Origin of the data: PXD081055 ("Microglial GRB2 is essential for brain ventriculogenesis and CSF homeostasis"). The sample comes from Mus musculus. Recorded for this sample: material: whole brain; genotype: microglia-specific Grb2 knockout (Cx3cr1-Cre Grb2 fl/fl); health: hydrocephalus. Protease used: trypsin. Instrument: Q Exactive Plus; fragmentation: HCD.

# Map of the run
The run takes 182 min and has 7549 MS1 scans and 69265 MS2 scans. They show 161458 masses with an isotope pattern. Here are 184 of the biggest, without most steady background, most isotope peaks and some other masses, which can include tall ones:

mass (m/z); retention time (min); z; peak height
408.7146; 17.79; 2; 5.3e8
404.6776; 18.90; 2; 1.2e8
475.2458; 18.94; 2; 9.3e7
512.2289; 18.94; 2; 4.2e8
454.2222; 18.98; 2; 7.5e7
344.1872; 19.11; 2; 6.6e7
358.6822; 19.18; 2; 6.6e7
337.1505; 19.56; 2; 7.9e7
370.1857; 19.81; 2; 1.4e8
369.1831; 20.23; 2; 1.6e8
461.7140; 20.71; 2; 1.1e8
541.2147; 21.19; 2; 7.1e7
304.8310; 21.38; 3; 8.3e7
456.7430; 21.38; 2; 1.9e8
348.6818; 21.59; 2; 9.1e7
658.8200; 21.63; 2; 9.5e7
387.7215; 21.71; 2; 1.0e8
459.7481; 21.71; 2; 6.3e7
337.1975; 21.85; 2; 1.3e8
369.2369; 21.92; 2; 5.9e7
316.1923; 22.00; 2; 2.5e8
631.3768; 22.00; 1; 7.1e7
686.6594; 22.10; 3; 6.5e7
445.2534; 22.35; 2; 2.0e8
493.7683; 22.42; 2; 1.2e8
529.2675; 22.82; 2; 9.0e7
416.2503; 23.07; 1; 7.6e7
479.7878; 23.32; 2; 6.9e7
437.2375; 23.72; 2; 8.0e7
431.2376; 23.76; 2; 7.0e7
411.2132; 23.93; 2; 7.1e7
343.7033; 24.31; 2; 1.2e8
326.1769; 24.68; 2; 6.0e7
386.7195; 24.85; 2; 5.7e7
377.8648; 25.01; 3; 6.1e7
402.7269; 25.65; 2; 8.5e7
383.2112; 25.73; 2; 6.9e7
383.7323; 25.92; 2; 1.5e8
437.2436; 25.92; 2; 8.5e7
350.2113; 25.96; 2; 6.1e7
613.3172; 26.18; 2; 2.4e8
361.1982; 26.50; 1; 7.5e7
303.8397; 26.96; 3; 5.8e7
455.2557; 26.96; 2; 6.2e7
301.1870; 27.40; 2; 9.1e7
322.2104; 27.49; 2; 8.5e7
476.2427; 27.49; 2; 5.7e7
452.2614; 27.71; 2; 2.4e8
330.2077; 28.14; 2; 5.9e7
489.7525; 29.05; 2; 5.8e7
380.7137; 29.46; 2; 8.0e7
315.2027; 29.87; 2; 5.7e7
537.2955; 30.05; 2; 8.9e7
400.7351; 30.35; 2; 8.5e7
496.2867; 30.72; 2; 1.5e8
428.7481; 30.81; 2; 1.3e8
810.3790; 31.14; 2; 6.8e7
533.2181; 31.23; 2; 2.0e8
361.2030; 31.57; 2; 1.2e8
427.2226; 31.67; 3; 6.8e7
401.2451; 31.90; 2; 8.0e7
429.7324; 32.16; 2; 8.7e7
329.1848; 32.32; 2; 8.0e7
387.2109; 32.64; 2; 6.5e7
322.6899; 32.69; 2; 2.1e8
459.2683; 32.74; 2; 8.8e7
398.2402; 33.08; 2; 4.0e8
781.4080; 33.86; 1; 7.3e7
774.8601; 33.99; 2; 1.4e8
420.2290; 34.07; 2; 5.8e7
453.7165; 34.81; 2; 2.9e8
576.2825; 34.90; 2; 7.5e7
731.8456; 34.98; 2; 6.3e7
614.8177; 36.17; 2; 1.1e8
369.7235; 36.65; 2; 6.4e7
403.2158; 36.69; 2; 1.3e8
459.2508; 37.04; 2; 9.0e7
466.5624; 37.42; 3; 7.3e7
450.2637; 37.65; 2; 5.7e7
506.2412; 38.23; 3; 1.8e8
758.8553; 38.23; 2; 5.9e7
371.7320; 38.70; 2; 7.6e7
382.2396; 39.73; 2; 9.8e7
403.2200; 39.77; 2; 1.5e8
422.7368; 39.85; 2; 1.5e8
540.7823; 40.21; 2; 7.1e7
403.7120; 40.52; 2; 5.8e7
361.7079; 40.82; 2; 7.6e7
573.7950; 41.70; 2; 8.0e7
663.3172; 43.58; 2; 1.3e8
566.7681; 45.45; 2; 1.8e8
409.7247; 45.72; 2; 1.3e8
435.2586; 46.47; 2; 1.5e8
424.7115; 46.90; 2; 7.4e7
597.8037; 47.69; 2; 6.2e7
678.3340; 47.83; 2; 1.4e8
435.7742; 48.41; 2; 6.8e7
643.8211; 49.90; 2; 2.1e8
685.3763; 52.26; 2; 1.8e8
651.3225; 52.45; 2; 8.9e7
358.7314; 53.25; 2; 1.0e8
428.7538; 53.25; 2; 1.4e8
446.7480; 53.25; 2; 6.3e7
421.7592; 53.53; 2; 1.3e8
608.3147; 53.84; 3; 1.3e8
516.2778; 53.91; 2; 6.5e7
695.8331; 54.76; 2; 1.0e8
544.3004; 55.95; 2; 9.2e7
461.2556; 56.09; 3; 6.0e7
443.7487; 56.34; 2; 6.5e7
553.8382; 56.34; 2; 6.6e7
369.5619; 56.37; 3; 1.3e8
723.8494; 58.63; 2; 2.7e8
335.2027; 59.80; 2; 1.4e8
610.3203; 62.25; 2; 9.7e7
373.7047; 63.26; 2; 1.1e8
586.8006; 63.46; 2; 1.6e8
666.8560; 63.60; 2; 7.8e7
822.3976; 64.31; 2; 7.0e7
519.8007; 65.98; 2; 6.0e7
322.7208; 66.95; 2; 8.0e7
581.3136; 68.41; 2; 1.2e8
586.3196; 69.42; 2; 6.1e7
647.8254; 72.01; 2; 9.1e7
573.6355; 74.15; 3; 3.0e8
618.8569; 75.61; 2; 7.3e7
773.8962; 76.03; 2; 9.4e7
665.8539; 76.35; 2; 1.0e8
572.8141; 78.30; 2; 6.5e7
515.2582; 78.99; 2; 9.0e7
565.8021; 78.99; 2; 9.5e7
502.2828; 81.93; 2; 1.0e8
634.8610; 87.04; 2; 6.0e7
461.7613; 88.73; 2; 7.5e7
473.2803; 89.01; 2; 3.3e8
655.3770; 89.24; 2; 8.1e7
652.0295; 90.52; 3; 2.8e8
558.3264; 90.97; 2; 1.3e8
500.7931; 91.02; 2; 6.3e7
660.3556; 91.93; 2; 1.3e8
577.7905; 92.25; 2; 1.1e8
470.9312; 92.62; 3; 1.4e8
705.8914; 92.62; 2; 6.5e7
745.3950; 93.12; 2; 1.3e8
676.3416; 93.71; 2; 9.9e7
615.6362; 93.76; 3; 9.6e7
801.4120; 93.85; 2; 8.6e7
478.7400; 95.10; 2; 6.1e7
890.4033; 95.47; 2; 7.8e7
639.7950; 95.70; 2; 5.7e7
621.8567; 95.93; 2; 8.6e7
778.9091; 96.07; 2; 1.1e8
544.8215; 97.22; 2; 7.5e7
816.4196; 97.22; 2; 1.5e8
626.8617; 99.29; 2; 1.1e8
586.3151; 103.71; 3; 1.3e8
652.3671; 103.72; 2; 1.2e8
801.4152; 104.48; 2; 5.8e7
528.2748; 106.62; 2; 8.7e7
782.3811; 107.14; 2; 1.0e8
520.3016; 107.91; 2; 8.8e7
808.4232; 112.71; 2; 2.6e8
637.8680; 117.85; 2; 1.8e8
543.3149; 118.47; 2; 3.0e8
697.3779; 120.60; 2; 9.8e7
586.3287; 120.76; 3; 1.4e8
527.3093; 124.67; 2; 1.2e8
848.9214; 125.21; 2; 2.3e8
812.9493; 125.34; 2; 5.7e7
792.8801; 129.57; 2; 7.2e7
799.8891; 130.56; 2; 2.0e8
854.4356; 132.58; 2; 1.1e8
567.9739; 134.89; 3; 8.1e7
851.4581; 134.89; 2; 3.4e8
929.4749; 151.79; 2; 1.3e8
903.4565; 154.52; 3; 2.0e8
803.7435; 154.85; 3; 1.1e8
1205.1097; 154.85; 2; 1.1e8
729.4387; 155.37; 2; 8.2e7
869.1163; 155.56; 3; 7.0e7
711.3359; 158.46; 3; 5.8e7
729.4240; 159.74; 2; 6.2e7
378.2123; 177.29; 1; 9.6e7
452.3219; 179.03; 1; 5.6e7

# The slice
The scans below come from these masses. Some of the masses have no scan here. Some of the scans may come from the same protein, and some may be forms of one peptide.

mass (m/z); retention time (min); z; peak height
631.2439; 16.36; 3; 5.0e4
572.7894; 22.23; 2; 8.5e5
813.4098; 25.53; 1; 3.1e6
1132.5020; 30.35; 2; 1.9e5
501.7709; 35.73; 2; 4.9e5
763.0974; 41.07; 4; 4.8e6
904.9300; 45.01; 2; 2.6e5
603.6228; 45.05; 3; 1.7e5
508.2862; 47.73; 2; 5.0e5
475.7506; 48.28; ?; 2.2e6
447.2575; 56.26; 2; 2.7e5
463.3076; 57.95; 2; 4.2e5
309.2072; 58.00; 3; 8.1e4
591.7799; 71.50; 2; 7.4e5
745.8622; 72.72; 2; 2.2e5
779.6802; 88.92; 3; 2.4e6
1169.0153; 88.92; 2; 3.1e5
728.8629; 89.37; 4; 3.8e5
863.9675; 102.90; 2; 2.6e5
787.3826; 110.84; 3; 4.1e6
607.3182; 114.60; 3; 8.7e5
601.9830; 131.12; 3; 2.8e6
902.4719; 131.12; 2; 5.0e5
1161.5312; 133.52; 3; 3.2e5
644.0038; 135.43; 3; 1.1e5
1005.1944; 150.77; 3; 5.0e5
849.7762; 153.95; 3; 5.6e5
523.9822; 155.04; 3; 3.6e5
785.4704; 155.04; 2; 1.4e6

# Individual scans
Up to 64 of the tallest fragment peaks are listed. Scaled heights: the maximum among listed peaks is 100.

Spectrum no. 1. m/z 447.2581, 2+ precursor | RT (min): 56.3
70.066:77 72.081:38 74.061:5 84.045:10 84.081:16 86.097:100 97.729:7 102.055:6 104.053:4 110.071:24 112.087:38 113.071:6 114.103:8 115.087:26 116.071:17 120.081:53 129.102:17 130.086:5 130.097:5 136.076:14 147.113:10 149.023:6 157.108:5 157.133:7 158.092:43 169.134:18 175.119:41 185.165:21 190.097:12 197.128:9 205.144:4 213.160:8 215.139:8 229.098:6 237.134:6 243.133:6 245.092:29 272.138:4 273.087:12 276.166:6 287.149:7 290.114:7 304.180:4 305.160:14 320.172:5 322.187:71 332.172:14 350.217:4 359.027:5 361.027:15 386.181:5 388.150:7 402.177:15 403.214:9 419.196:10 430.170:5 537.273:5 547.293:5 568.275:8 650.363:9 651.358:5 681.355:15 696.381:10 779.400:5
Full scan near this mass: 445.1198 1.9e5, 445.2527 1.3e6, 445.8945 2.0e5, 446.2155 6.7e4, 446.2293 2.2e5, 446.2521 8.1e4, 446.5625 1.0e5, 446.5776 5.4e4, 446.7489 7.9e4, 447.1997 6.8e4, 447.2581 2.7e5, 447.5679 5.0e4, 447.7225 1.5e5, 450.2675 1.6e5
Annotation: 72.081: imm V | 74.061: imm T | 84.045: imm E-H2O | 86.097: imm L/I | 102.055: imm E | 112.087: imm R-NH3 | 136.076: imm Y | 157.108: y1-H2O | 158.092: y1-NH3 | 175.119: y1 | 185.165: a2 | 213.160: b2 | 276.166: y2 | 568.275: y4 | 681.355: y5
Sequences that fit: {"LVLYETR": 0.85}

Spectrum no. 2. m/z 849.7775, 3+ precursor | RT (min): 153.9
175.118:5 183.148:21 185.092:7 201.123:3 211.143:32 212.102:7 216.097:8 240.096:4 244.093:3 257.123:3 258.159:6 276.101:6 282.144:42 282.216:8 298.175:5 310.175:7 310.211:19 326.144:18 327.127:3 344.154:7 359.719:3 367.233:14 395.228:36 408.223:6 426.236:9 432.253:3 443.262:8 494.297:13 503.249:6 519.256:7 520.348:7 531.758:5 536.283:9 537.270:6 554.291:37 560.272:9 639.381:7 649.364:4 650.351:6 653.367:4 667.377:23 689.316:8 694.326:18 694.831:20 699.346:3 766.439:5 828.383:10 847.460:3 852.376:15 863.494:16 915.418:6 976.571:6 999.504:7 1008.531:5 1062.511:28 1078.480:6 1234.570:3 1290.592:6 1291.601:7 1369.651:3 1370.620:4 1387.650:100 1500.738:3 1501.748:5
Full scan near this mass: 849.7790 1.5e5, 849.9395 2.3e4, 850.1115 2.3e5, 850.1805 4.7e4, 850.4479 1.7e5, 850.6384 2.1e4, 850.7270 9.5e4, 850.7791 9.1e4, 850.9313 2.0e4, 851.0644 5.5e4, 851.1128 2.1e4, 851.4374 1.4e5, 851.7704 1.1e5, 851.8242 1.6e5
Annotation: 183.148: internal PL-CO | 185.092: b2 | 201.123: internal LS | 211.143: internal PL | 212.102: internal NP | 216.097: internal SQ | 257.123: internal QQ | 282.144: b3 | 298.175: internal PLS | 310.175: y2 | 310.211: internal PLV | 326.144: internal PGGN | 344.154: internal SQQ | 367.233: a4 | 395.228: b4 | 426.236: internal PLSQ | 494.297: b5 | 503.249: internal PLYE | 520.348: internal PLVPL | 531.758: y8²⁺ | 536.283: internal PGGNPL | 554.291: internal PLSQQ | 560.272: y4 | 667.377: internal PLSQQI | 689.316: y5 | 694.326: y12²⁺ | 694.831: y12²⁺ M+1 | 852.376: y6 | 1062.511: y8 | 1290.592: y11 | 1291.601: y11 M+1 | 1369.651: y12-H2O | 1370.620: y12-NH3 | 1387.650: y12 | 1500.738: y13
Sequences that fit: {"[Acetyl]-AAPLVPLSQQIPGGNPLYESYYK": 0.99}

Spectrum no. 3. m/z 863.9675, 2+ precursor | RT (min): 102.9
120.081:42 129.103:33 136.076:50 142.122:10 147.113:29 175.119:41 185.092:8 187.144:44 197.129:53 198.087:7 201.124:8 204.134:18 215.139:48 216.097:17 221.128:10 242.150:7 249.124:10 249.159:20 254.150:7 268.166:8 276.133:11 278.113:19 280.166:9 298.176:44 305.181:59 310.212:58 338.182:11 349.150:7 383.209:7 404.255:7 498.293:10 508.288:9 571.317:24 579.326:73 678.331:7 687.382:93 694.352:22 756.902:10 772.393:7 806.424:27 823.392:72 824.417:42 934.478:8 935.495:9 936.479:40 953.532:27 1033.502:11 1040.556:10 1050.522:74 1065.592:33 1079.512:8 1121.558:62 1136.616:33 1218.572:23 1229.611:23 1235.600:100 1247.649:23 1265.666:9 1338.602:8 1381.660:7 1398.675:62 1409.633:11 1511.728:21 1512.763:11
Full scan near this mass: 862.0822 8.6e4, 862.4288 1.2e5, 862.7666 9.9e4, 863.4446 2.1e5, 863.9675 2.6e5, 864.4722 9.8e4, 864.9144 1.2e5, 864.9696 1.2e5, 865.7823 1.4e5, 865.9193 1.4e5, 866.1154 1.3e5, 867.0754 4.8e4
Annotation: 120.081: imm F | 129.103: y1-H2O | 147.113: y1 | 187.144: a2 | 197.129: b2-H2O | 204.134: y2 | 215.139: b2 | 298.176: b3-H2O | 305.181: y3 | 383.209: internal PWV | 404.255: y4 | 687.382: y6 | 756.902: y13²⁺ | 806.424: y7-H2O | 1040.556: b9 | 1065.592: y9 | 1136.616: y10 | 1247.649: y11-NH3
Sequences that fit: {"LTTFQALQHPWVTGK": 0.99}

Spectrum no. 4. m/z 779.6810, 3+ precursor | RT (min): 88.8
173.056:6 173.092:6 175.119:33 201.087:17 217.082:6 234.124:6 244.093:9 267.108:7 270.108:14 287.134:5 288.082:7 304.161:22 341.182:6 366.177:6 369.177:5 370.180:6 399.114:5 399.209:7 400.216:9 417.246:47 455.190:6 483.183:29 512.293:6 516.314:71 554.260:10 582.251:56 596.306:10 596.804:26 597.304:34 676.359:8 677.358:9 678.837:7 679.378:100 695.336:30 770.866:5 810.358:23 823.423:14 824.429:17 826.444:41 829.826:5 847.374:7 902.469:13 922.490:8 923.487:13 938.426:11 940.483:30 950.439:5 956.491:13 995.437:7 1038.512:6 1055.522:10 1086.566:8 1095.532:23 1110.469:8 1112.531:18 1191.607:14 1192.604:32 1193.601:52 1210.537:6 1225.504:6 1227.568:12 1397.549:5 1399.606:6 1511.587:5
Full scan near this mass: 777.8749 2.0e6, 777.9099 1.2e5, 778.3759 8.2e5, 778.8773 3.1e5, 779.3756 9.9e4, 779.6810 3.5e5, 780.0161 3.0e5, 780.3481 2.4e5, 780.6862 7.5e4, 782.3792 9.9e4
Annotation: 173.056: internal GD | 175.119: y1 | 217.082: b2 | 244.093: internal DQ | 267.108: internal EH | 287.134: y2-NH3 | 288.082: internal GDD | 304.161: y2 | 366.177: internal EHV | 400.216: y3-NH3 | 417.246: y3 | 455.190: a4 | 483.183: b4 | 516.314: y4 | 554.260: a5 | 582.251: b5 | 679.378: y5 | 695.336: b6 | 810.358: b7 | 826.444: y6 | 829.826: b15²⁺ | 938.426: b8 | 940.483: y7 | 995.437: b9 | 1055.522: y8 | 1110.469: b10 | 1112.531: y9 | 1210.537: y10-NH3 | 1225.504: b11 | 1227.568: y10 | 1397.549: b13 | 1399.606: y12 | 1511.587: b14
Sequences that fit: {"TDEHVIDQGDDGDNFYVIER": 0.99}

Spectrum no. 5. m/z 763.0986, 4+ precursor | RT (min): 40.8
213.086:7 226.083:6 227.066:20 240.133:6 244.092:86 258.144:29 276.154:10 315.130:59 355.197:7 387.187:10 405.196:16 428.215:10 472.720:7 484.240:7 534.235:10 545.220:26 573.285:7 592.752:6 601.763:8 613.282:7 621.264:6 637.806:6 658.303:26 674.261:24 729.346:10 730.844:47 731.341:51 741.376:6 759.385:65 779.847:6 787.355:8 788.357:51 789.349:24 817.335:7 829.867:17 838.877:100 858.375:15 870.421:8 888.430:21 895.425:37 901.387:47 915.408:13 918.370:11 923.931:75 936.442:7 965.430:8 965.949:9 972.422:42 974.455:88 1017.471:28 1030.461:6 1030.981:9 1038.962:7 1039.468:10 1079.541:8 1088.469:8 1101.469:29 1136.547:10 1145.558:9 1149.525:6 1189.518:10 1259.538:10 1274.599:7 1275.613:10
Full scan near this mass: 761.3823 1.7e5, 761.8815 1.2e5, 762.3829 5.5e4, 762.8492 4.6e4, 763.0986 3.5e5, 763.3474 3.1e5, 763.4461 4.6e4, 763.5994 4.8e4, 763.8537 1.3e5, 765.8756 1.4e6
Annotation: no ion series assigned
Sequences that fit: not identified

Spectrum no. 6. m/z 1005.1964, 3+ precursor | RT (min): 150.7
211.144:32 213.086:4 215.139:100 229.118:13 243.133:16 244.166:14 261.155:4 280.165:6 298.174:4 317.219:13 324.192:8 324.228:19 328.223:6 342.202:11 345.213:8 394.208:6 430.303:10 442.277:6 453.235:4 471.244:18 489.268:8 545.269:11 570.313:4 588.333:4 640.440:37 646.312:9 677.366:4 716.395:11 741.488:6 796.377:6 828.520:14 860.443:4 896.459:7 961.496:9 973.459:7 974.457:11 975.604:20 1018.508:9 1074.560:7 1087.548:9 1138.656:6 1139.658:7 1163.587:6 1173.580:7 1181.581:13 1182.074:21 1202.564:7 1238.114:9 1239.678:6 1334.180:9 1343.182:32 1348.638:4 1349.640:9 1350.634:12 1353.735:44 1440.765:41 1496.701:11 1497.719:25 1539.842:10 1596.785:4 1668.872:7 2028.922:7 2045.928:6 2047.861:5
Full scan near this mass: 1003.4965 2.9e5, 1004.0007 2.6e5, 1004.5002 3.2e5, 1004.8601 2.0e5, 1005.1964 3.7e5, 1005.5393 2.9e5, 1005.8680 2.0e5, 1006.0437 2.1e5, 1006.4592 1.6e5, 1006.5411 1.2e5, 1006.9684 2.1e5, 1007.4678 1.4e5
Annotation: 261.155: y2 | 489.268: y4 | 588.333: y5 | 677.366: y12²⁺ | 716.395: y6 | 1353.735: y12 | 1440.765: y13 | 1539.842: y14 | 1668.872: y15
Sequences that fit: {"WFEVERRELVEVSPLENAIQVVENK selected as M+1": 0.60}

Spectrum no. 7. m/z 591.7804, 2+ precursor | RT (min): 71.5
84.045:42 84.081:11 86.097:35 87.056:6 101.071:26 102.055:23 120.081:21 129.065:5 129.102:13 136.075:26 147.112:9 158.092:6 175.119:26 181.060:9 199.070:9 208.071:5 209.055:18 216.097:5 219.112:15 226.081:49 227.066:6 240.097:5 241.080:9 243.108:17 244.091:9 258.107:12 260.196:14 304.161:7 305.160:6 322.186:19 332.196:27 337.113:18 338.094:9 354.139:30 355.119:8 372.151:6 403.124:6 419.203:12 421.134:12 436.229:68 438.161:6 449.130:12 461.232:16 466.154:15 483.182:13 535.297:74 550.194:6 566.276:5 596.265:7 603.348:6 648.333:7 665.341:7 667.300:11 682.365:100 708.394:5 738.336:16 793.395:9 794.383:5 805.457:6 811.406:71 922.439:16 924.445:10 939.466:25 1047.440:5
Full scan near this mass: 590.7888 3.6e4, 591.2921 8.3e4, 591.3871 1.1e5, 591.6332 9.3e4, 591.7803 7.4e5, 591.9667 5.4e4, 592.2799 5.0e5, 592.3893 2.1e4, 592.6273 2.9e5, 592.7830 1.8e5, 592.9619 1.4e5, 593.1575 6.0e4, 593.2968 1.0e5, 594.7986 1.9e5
Annotation: 84.045: imm E-H2O | 87.056: imm N | 101.071: imm Q | 102.055: a1 | 120.081: imm F | 158.092: y1-NH3 | 175.119: y1 | 216.097: a2 | 226.081: b2-H2O | 227.066: b2-NH3 | 240.097: internal QE-H2O | 243.108: internal NQ | 244.091: b2 | 258.107: internal QE | 305.160: y2-NH3 | 322.186: y2 | 354.139: b3-H2O | 372.151: b3 | 419.203: y3-NH3 | 436.229: y3 | 461.232: y7-H2O²⁺ | 483.182: b4-H2O | 535.297: y4 | 665.341: y5-NH3 | 682.365: y5 | 793.395: y6-H2O | 794.383: y6-NH3 | 811.406: y6 | 922.439: y7-NH3 | 939.466: y7
Sequences that fit: {"ENQEFVNFR": 0.99}

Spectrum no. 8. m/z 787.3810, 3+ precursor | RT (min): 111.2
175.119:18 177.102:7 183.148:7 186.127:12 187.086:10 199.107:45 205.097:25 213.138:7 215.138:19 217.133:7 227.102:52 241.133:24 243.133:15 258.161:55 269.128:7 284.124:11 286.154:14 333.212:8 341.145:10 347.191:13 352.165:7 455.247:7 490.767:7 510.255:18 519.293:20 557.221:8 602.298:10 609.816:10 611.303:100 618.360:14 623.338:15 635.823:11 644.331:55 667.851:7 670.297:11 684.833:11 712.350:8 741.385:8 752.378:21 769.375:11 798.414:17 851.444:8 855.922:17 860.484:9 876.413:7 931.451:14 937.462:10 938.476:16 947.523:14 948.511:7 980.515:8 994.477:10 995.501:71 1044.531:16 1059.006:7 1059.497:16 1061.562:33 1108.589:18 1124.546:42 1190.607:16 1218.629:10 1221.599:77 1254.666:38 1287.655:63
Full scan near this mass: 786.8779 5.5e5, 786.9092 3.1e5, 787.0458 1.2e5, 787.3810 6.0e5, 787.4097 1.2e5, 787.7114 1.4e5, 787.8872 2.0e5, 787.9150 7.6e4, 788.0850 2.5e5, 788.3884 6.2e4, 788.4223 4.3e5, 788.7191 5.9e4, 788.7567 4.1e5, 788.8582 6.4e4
Annotation: 175.119: y1 | 215.138: a2 | 243.133: b2 | 667.851: y11²⁺ | 741.385: y12²⁺ | 798.414: y13²⁺ | 855.922: y14²⁺ | 937.462: y15²⁺ | 994.477: y16²⁺ | 1059.006: y17²⁺
Sequences that fit: {"LEENYDNFYTVVTDRPLDR selected as M+1": 0.90}

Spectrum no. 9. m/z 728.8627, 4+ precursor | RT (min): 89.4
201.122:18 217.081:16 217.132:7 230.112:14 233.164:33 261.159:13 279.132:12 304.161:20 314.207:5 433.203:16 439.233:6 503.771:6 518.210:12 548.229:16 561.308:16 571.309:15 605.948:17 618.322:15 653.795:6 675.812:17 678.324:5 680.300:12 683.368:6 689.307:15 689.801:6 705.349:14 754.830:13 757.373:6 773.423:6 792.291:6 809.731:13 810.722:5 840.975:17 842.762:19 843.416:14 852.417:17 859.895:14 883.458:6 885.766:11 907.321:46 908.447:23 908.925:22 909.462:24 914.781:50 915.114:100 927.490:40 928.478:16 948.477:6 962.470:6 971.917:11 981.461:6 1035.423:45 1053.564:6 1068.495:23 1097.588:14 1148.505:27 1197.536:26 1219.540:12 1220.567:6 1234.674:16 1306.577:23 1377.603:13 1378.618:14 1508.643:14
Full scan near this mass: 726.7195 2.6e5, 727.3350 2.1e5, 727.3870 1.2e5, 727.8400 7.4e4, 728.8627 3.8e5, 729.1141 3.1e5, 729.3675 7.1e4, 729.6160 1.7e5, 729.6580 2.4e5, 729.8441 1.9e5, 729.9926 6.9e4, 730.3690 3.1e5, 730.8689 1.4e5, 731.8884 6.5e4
Annotation: 217.081: internal SE | 230.112: internal ASA | 304.161: y2 | 433.203: y3 | 439.233: internal PPIM | 518.210: y8²⁺ | 548.229: y4 | 605.948: y16³⁺ | 653.795: y11²⁺ | 680.300: y12-H2O²⁺ | 689.307: y12²⁺ | 754.830: y13²⁺ | 792.291: y6 | 809.731: y22³⁺ | 842.762: y23³⁺ | 859.895: y15²⁺ | 885.766: y24³⁺ | 907.321: y7 | 914.781: y25³⁺ | 915.114: y25³⁺ M+1 | 1035.423: y8 | 1097.588: b11 | 1148.505: y9 | 1219.540: y10 | 1306.577: y11 | 1377.603: y12 | 1378.618: y12 M+1 | 1508.643: y13
Sequences that fit: {"AVSEVVRPASTPPIMASAIKDEDDEER": 0.99}
Another precursor seems to contribute: FLESEFSSENLR (2+), giving 261.159: b2 | 618.322: y5 | 705.349: y6 | 852.417: y7 | 981.461: y8 | 1068.495: y9 | 1197.536: y10

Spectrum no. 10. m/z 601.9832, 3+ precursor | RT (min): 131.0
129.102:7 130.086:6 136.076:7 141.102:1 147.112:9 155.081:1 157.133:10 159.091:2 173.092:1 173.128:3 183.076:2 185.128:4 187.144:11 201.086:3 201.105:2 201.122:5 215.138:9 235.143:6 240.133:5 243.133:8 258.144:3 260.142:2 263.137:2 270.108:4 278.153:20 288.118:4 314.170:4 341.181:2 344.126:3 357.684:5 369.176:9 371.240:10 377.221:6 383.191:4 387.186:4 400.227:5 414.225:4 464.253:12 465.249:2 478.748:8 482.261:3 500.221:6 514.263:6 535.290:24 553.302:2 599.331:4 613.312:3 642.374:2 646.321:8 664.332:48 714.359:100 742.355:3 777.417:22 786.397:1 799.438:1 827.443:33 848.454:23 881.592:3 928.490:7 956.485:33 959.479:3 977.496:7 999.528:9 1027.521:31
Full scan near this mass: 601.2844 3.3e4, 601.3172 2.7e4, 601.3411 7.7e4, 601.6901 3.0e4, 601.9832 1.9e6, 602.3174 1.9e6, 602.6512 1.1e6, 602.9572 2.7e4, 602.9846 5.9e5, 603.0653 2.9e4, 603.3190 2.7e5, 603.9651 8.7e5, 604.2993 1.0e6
Annotation: 129.102: y1-H2O | 130.086: y1-NH3 | 147.112: y1 | 157.133: internal AI-CO | 173.092: internal EA-CO | 183.076: internal EA-H2O | 185.128: internal AI | 187.144: a2 | 201.086: internal EA | 215.138: b2 | 240.133: internal ASV-H2O | 243.133: internal IE | 258.144: internal ASV | 260.142: y2-H2O | 270.108: internal EAS-H2O | 278.153: y2 | 288.118: internal EAS | 314.170: internal IEA | 344.126: internal PMD | 357.684: b6²⁺ | 371.240: b3 | 377.221: y3 | 387.186: internal EASV | 414.225: b7²⁺ | 464.253: y4 | 478.748: b8²⁺ | 514.263: b9²⁺ | 535.290: y5 | 599.331: b5 | 646.321: y6-H2O | 664.332: y6 | 714.359: b6 | 777.417: y7 | 786.397: y14-H2O²⁺ | 827.443: b7 | 848.454: y8 | 928.490: a8 | 956.485: b8 | 959.479: y9-H2O | 977.496: y9 | 999.528: a9 | 1027.521: b9
Sequences that fit: {"TIRPMDIEAIEASVMK": 0.99}

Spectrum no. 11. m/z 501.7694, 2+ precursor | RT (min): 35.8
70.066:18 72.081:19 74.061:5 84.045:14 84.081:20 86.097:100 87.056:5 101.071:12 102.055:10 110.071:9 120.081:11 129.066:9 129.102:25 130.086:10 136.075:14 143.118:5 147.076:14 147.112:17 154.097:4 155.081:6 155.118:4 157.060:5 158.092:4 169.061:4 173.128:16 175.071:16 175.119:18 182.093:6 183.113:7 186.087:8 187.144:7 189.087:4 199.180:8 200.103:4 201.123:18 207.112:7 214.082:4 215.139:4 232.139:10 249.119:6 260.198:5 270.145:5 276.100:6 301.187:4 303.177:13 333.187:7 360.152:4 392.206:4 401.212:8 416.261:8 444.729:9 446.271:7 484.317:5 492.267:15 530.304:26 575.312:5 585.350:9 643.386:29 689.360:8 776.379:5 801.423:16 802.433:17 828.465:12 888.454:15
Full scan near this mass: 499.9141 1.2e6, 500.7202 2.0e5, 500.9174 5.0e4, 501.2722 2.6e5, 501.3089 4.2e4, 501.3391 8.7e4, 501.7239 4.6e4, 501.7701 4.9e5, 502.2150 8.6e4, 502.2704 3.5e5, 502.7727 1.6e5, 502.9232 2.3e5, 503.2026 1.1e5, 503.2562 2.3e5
Annotation: 84.045: imm Q-NH3 | 86.097: imm L/I | 87.056: imm N | 101.071: imm Q | 147.076: a2 | 157.060: b2-H2O | 158.092: y1-NH3 | 175.071: b2 | 175.119: y1 | 214.082: b3-H2O | 232.139: y2 | 303.177: y3 | 360.152: b4 | 416.261: y4 | 530.304: y5 | 643.386: y6 | 828.465: y8
Sequences that fit: {"SSGQLNLAGR": 0.99}

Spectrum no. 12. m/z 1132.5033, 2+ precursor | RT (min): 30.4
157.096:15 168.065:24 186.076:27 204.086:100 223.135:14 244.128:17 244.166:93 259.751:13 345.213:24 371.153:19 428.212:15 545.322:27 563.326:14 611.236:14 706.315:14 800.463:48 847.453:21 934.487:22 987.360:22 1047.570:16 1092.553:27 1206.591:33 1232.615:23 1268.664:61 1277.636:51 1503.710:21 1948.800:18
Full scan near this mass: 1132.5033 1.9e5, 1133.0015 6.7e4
Annotation: 157.096: a2 | 244.166: y2 | 345.213: y3 | 371.153: b4 | 545.322: y5 | 611.236: b7-H2O | 847.453: y8 | 934.487: y9 | 987.360: b10 | 1092.553: y11 | 1206.591: y12 | 1277.636: y13 | 1503.710: y15-NH3
Sequences that fit: {"SPADSGNDQDANGTSSSQLSTPK": 0.90}

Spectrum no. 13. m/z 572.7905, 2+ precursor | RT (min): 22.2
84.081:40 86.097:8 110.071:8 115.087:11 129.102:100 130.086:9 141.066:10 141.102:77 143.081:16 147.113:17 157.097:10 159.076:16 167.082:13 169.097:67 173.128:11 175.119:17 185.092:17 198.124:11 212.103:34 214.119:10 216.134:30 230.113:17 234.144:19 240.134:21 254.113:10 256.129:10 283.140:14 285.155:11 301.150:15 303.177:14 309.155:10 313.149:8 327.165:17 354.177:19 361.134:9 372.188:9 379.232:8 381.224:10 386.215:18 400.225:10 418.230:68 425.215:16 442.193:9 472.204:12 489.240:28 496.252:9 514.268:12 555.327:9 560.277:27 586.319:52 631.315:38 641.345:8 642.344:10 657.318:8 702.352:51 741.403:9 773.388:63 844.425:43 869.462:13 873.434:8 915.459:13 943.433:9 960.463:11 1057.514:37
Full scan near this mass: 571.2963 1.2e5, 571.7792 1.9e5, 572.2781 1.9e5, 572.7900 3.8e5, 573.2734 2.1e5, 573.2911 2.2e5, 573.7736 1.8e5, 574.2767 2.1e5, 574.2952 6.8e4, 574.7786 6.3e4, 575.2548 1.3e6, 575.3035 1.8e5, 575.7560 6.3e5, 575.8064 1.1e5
Annotation: 141.066: b2-H2O | 159.076: b2 | 175.119: y1 | 212.103: b3-H2O | 214.119: internal AAA | 230.113: b3 | 283.140: b4-H2O | 285.155: internal AAAA | 301.150: b4 | 303.177: y3 | 354.177: b5-H2O | 372.188: b5 | 425.215: b6-H2O | 489.240: y5 | 496.252: b7-H2O | 560.277: y6 | 631.315: y7 | 702.352: y8 | 773.388: y9 | 844.425: y10 | 915.459: y11
Sequences that fit: {"GTAAAAAAAGEGAR": 0.99}

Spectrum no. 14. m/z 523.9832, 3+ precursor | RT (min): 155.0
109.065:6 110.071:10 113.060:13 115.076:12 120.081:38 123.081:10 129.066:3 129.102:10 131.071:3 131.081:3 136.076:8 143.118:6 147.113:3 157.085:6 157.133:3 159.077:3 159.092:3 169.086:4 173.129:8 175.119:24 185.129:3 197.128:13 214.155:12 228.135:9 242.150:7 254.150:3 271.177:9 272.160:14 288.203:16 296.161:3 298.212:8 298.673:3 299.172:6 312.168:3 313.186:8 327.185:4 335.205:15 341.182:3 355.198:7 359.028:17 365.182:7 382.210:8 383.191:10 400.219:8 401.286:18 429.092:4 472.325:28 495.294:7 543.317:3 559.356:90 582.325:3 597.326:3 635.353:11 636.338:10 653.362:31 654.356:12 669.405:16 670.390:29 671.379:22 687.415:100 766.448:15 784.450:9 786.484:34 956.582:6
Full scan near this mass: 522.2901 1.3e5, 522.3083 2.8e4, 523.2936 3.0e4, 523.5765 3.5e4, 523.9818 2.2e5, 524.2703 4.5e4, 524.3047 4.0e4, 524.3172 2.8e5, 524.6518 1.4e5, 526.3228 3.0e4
Annotation: 131.081: internal AS-CO | 157.133: internal IA-CO | 159.077: internal AS | 175.119: y1 | 185.129: internal IA | 214.155: a2 | 228.135: internal VQ | 242.150: b2 | 254.150: internal IAS-H2O | 271.177: y2-NH3 | 272.160: internal IAS | 288.203: y2 | 296.161: b3-NH3 | 298.212: internal ALL | 313.186: b3 | 335.205: y6-H2O²⁺ | 382.210: b4-H2O | 383.191: b4-NH3 | 400.219: b4 | 401.286: y3 | 472.325: y4 | 495.294: b5-H2O | 559.356: y5 | 597.326: b6-NH3 | 653.362: b7-H2O | 669.405: y6-H2O | 670.390: y6-NH3 | 687.415: y6 | 766.448: b8-H2O | 784.450: b8 | 786.484: y7 | 956.582: y9
Sequences that fit: {"QIASLTGLVQSALLR": 0.99}

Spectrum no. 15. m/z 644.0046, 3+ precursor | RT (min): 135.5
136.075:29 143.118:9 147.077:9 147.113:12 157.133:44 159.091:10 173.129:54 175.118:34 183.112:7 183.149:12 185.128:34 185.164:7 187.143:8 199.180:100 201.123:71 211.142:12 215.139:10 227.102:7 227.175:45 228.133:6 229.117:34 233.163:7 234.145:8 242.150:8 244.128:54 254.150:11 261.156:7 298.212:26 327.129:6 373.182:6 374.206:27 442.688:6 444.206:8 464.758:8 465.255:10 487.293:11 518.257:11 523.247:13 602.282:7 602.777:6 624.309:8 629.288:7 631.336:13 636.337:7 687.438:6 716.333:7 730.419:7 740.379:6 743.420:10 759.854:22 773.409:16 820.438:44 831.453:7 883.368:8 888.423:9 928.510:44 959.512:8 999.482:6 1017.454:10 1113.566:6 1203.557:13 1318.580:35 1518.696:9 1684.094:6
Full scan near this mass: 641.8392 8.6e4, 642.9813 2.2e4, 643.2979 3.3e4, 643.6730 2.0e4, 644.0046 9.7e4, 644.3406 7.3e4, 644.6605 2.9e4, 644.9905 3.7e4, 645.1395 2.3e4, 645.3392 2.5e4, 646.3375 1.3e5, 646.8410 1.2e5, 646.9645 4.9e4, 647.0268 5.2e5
Annotation: 147.113: y1 | 173.129: a2 | 183.112: b2-H2O | 201.123: b2 | 464.758: y8²⁺ | 465.255: y8²⁺ M+1 | 636.337: y11²⁺ | 928.510: y8 | 1203.557: b11
Sequences that fit: {"VTLSQENTQDSLPLQQK selected as M+1": 0.35}

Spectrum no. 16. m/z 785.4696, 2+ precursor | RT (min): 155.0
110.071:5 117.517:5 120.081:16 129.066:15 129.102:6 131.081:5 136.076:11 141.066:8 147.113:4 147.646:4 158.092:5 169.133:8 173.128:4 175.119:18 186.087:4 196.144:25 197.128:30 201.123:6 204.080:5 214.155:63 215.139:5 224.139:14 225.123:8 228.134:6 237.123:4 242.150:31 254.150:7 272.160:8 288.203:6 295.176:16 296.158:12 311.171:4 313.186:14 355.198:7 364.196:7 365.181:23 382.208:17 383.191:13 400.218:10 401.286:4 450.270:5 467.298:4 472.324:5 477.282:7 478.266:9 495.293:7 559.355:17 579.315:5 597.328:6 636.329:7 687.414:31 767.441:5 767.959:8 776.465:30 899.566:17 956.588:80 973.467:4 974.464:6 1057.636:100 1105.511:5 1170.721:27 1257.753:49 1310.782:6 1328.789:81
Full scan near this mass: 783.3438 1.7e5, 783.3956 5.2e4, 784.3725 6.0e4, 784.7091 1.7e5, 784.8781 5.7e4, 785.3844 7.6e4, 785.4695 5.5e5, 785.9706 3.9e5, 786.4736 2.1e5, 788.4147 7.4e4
Same neutral mass as scan 14, at another charge and at about the same time. Recurring here: scan 14's b4, y1, y2, y3, y4, y5, y6 and y9.
Annotation: 158.092: y1-NH3 | 173.128: internal SL-CO | 175.119: y1 | 197.128: internal LT-H2O | 201.123: internal SL | 214.155: a2 | 215.139: internal LT | 224.139: b2-H2O | 225.123: b2-NH3 | 228.134: internal VQ | 242.150: b2 | 254.150: internal IAS-H2O | 272.160: internal IAS | 288.203: y2 | 295.176: b3-H2O | 296.158: b3-NH3 | 313.186: b3 | 382.208: b4-H2O | 383.191: b4-NH3 | 400.218: b4 | 401.286: y3 | 472.324: y4 | 495.293: b5-H2O | 559.355: y5 | 597.328: b6-NH3 | 687.414: y6 | 776.465: precursor-H2O²⁺ | 899.566: y8 | 956.588: y9 | 1057.636: y10 | 1170.721: y11 | 1257.753: y12 | 1310.782: y13-H2O | 1328.789: y13
Sequences that fit: {"QIASLTGLVQSALLR": 0.99}

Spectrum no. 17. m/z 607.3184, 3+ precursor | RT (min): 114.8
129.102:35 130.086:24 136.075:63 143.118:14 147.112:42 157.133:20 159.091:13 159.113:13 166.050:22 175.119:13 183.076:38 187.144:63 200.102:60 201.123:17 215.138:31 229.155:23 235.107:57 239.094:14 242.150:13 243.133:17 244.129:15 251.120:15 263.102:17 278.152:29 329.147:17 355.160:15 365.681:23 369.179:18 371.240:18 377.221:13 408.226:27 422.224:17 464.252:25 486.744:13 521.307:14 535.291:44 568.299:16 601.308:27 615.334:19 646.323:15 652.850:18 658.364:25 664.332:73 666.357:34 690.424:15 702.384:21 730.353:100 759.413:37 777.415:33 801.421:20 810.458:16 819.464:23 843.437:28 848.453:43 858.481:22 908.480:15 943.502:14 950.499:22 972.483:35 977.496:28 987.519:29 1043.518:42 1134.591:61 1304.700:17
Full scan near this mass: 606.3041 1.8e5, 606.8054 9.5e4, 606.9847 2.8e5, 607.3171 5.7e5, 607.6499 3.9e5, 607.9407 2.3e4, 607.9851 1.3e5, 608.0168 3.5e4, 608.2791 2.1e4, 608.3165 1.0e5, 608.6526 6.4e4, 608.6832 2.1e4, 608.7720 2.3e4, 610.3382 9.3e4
Relative to scan 10, this peptide measures about 16.01 Da heavier. Recurring here: that scan's y2, y3, y4, y5, y6, y7, y8 and y9. Moved by the same mass, divided by the ion's charge: that scan's b6 to 730.353, b6²⁺ to 365.681, b7 to 843.437, b7²⁺ to 422.224, b8 to 972.483.
Annotation: 129.102: y1-H2O | 130.086: y1-NH3 | 147.112: y1 | 187.144: a2 | 215.138: b2 | 243.133: internal IE | 278.152: y2 | 365.681: b6²⁺ | 371.240: b3 | 377.221: y3 | 422.224: b7²⁺ | 464.252: y4 | 486.744: b8²⁺ | 535.291: y5 | 601.308: precursor-H2O³⁺ | 646.323: y6-H2O | 664.332: y6 | 666.357: b6-CH4SO | 730.353: b6 | 759.413: y7-H2O | 777.415: y7 | 843.437: b7 | 848.453: y8 | 908.480: b8-CH4SO | 972.483: b8 | 977.496: y9 | 1043.518: b9
Sequences that fit: {"TIRPM[Oxidation]DIEAIEASVMK": 0.90}

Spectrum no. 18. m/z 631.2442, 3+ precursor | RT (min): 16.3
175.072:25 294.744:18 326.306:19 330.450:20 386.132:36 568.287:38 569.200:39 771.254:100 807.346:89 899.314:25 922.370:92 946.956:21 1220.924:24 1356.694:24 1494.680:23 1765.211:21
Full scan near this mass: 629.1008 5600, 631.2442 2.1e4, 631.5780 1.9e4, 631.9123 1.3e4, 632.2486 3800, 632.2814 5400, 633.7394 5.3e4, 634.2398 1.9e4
Annotation: 175.072: a2 | 386.132: b8²⁺ | 569.200: b6 | 771.254: b8 | 807.346: y7 | 899.314: b9 | 922.370: y8
Sequences that fit: {"DSGHGDSDQADSDQDTNK": 0.90}

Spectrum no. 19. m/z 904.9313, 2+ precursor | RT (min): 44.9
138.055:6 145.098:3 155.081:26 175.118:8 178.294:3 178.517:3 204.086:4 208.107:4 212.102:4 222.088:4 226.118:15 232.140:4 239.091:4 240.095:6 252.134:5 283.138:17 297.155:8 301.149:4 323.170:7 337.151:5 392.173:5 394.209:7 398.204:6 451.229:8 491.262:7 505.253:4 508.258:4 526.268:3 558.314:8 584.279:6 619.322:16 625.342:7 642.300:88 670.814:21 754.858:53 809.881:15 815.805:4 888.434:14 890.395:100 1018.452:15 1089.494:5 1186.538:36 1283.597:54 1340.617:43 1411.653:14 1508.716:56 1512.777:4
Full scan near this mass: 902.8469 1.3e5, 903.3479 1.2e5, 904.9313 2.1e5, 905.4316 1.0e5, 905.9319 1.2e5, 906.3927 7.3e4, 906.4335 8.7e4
Annotation: 145.098: a2 | 155.081: b2-H2O | 175.118: y1 | 226.118: internal QP | 232.140: y2 | 252.134: internal GPP | 283.138: b3-H2O | 297.155: internal QPA | 301.149: b3 | 323.170: internal PAGP | 392.173: y3 | 394.209: internal PPAQ | 398.204: b4 | 451.229: b5-H2O | 491.262: internal PPAQP | 505.253: y4 | 508.258: b6-H2O | 526.268: b6 | 642.300: y11²⁺ | 670.814: y12²⁺ | 754.858: y14²⁺ | 890.395: y7 | 1018.452: y8 | 1089.494: y9 | 1186.538: y10 | 1283.597: y11 | 1340.617: y12 | 1411.653: y13 | 1508.716: y14
Sequences that fit: {"ATQPAGPPAQPC[Carbamidomethyl]QLC[Carbamidomethyl]GR": 0.99}

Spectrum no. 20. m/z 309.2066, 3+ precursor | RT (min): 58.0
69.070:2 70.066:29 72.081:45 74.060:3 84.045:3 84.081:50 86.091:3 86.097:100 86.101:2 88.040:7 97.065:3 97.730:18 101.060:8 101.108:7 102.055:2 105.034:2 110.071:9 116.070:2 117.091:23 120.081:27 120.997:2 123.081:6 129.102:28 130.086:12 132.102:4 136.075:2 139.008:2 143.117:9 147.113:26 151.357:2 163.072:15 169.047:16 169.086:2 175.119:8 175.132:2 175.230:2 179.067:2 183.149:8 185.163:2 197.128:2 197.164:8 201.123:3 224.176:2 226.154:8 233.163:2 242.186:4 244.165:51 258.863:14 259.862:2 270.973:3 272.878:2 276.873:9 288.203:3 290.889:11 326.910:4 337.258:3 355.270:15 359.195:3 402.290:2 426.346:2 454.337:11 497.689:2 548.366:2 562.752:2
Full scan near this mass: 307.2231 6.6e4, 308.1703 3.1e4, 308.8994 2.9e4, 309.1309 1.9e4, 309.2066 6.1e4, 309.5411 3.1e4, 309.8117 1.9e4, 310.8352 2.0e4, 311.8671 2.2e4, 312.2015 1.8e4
Annotation: 70.066: imm P | 72.081: imm V | 74.060: y1²⁺ | 84.081: imm K-NH3 | 86.097: imm L/I | 88.040: imm D | 101.108: a1 | 129.102: y1-H2O | 130.086: y1-NH3 | 147.113: y1 | 224.176: b2-H2O | 226.154: y2-H2O | 242.186: b2 | 244.165: y2 | 337.258: b3-H2O | 355.270: b3 | 359.195: y3 | 426.346: a4 | 454.337: b4
Sequences that fit: {"KLIVLDPK": 0.98}

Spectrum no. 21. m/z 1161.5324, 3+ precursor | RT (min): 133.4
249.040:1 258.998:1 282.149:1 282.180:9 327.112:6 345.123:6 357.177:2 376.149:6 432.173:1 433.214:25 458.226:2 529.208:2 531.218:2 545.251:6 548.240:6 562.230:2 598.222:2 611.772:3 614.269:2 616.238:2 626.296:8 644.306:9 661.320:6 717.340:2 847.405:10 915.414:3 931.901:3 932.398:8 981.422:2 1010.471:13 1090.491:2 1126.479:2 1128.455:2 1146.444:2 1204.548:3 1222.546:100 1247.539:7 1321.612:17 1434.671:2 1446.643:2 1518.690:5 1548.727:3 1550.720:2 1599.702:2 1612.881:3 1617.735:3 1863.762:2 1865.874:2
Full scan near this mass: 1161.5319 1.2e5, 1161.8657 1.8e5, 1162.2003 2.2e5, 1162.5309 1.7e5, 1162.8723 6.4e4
Annotation: 282.180: b3-H2O | 327.112: internal PSC[Carbamidomethyl]-H2O | 345.123: internal PSC[Carbamidomethyl] | 357.177: internal ENL | 376.149: internal PDY | 432.173: internal STEN | 433.214: y4 | 458.226: internal TENL | 529.208: internal PSC[Carbamidomethyl]PS | 531.218: y5-NH3 | 548.240: y5 | 562.230: internal PDYW | 611.772: y10²⁺ | 616.238: internal PSC[Carbamidomethyl]PSS | 626.296: b6-H2O | 644.306: b6 | 661.320: y6 | 847.405: y7 | 915.414: b9 | 1010.471: y8 | 1204.548: y10-H2O | 1222.546: y10 | 1321.612: y11 | 1548.727: y13 | 1599.702: b16-H2O | 1617.735: b16 | 1865.874: y16
Sequences that fit: {"VTVPSC[Carbamidomethyl]PSSPC[Carbamidomethyl]SSVTASTENLVPDYWIDGSNR": 0.90}

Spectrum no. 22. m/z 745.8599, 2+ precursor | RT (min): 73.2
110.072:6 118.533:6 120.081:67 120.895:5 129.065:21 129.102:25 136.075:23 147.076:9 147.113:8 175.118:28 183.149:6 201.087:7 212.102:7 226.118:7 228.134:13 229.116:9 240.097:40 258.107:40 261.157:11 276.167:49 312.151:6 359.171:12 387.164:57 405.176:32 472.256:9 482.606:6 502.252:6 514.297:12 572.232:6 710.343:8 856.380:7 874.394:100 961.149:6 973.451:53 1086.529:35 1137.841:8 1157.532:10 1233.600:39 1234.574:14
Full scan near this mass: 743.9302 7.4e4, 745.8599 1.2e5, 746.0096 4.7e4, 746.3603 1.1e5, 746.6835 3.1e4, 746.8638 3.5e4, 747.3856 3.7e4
Annotation: 120.081: imm F | 175.118: y1 | 226.118: internal PQ | 229.116: internal VE | 240.097: b2-H2O | 258.107: b2 | 261.157: internal FL | 276.167: y2 | 387.164: b3-H2O | 405.176: b3 | 856.380: y7-H2O | 874.394: y7 | 973.451: y8 | 1086.529: y9 | 1233.600: y10
Sequences that fit: {"EQFLVEPQEDTR": 0.99}

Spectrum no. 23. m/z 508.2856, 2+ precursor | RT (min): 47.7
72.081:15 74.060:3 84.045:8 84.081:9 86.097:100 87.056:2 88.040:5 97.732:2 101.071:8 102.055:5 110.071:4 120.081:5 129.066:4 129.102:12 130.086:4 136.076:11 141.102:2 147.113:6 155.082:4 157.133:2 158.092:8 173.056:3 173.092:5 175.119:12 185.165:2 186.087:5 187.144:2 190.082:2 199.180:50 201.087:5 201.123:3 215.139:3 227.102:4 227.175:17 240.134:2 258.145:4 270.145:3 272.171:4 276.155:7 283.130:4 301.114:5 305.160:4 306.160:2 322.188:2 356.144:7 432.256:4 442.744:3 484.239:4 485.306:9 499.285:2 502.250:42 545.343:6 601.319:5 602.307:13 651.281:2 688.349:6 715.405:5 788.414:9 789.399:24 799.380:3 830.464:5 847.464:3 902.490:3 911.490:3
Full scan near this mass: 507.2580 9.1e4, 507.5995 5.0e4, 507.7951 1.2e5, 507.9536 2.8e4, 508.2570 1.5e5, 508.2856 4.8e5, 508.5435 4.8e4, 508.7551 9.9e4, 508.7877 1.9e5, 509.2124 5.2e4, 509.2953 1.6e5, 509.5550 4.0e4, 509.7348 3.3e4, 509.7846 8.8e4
Annotation: 72.081: imm V | 74.060: imm T | 84.045: imm E-H2O | 84.081: imm K-NH3 | 86.097: imm L/I | 102.055: imm E | 129.102: y1-H2O | 130.086: y1-NH3 | 147.113: y1 | 187.144: internal LT-CO | 199.180: a2 | 215.139: internal LT | 227.102: internal PE | 227.175: b2 | 258.145: y2-H2O | 276.155: y2 | 356.144: internal PEE | 442.744: y8-H2O²⁺ | 484.239: y4-H2O | 499.285: precursor-H2O²⁺ | 502.250: y4 | 601.319: y5 | 688.349: y6 | 789.399: y7 | 902.490: y8
Sequences that fit: {"LLTSVPEEK": 0.99}

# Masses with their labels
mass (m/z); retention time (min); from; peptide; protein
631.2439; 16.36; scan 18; DSGHGDSDQADSDQDTNK; Pcdh17
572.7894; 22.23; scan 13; GTAAAAAAAGEGAR; Nipa1
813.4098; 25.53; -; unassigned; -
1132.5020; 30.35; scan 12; SPADSGNDQDANGTSSSQLSTPK; Dcx
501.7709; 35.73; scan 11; SSGQLNLAGR; Lrrc40
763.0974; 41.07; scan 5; unassigned; -
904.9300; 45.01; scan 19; ATQPAGPPAQPC[Carbamidomethyl]QLC[Carbamidomethyl]GR; Znf428
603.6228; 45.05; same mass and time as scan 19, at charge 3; ATQPAGPPAQPC[Carbamidomethyl]QLC[Carbamidomethyl]GR; Znf428
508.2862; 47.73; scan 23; LLTSVPEEK; Pdyn
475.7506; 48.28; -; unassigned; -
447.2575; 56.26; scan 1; LVLYETR; Fig4
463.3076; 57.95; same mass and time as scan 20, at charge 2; KLIVLDPK; Camk4
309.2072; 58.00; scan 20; KLIVLDPK; Camk4
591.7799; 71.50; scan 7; ENQEFVNFR; Nipsnap2
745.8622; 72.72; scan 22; EQFLVEPQEDTR; Usp11
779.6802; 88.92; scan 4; TDEHVIDQGDDGDNFYVIER; Prkar2a
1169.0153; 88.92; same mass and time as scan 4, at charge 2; TDEHVIDQGDDGDNFYVIER; Prkar2a
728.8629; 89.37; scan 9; AVSEVVRPASTPPIMASAIKDEDDEER; Srcin1
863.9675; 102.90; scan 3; LTTFQALQHPWVTGK; Camk4
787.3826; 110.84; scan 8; LEENYDNFYTVVTDRPLDR selected as M+1; Pcdh17
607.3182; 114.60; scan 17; TIRPM[Oxidation]DIEAIEASVMK; Pdhb
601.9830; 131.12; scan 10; TIRPMDIEAIEASVMK; Pdhb
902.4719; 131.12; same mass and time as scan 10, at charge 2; TIRPMDIEAIEASVMK; Pdhb
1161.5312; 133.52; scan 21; VTVPSC[Carbamidomethyl]PSSPC[Carbamidomethyl]SSVTASTENLVPDYWIDGSNR; Camk4
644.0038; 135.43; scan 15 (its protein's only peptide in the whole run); VTLSQENTQDSLPLQQK selected as M+1 (only a guess); Cdc6, if the peptide is right (rests on one peptide)
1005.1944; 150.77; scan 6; WFEVERRELVEVSPLENAIQVVENK selected as M+1 (uncertain); Dock3, if the peptide is right
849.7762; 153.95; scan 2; [Acetyl]-AAPLVPLSQQIPGGNPLYESYYK; Eps15l1
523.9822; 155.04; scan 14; QIASLTGLVQSALLR; Srcin1
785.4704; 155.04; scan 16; QIASLTGLVQSALLR; Srcin1

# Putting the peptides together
- Scans 3, 20 and 21: 3 peptides of Calcium/calmodulin-dependent protein kinase type IV (Camk4, P08414). These scans cover residues 4-35, 275-282 and 285-299 of its 469 residues.
- Scans 8 and 18: 2 peptides of Protocadherin 17 (Pcdh17, Q5HZI5). These scans cover residues 412-430 and 887-904 of its 1157 residues.
- Scans 9, 14 and 16: 2 peptides of SRC kinase signaling inhibitor 1 (Srcin1, Q9QWI6). These scans cover residues 642-656 and 1125-1151 of its 1250 residues.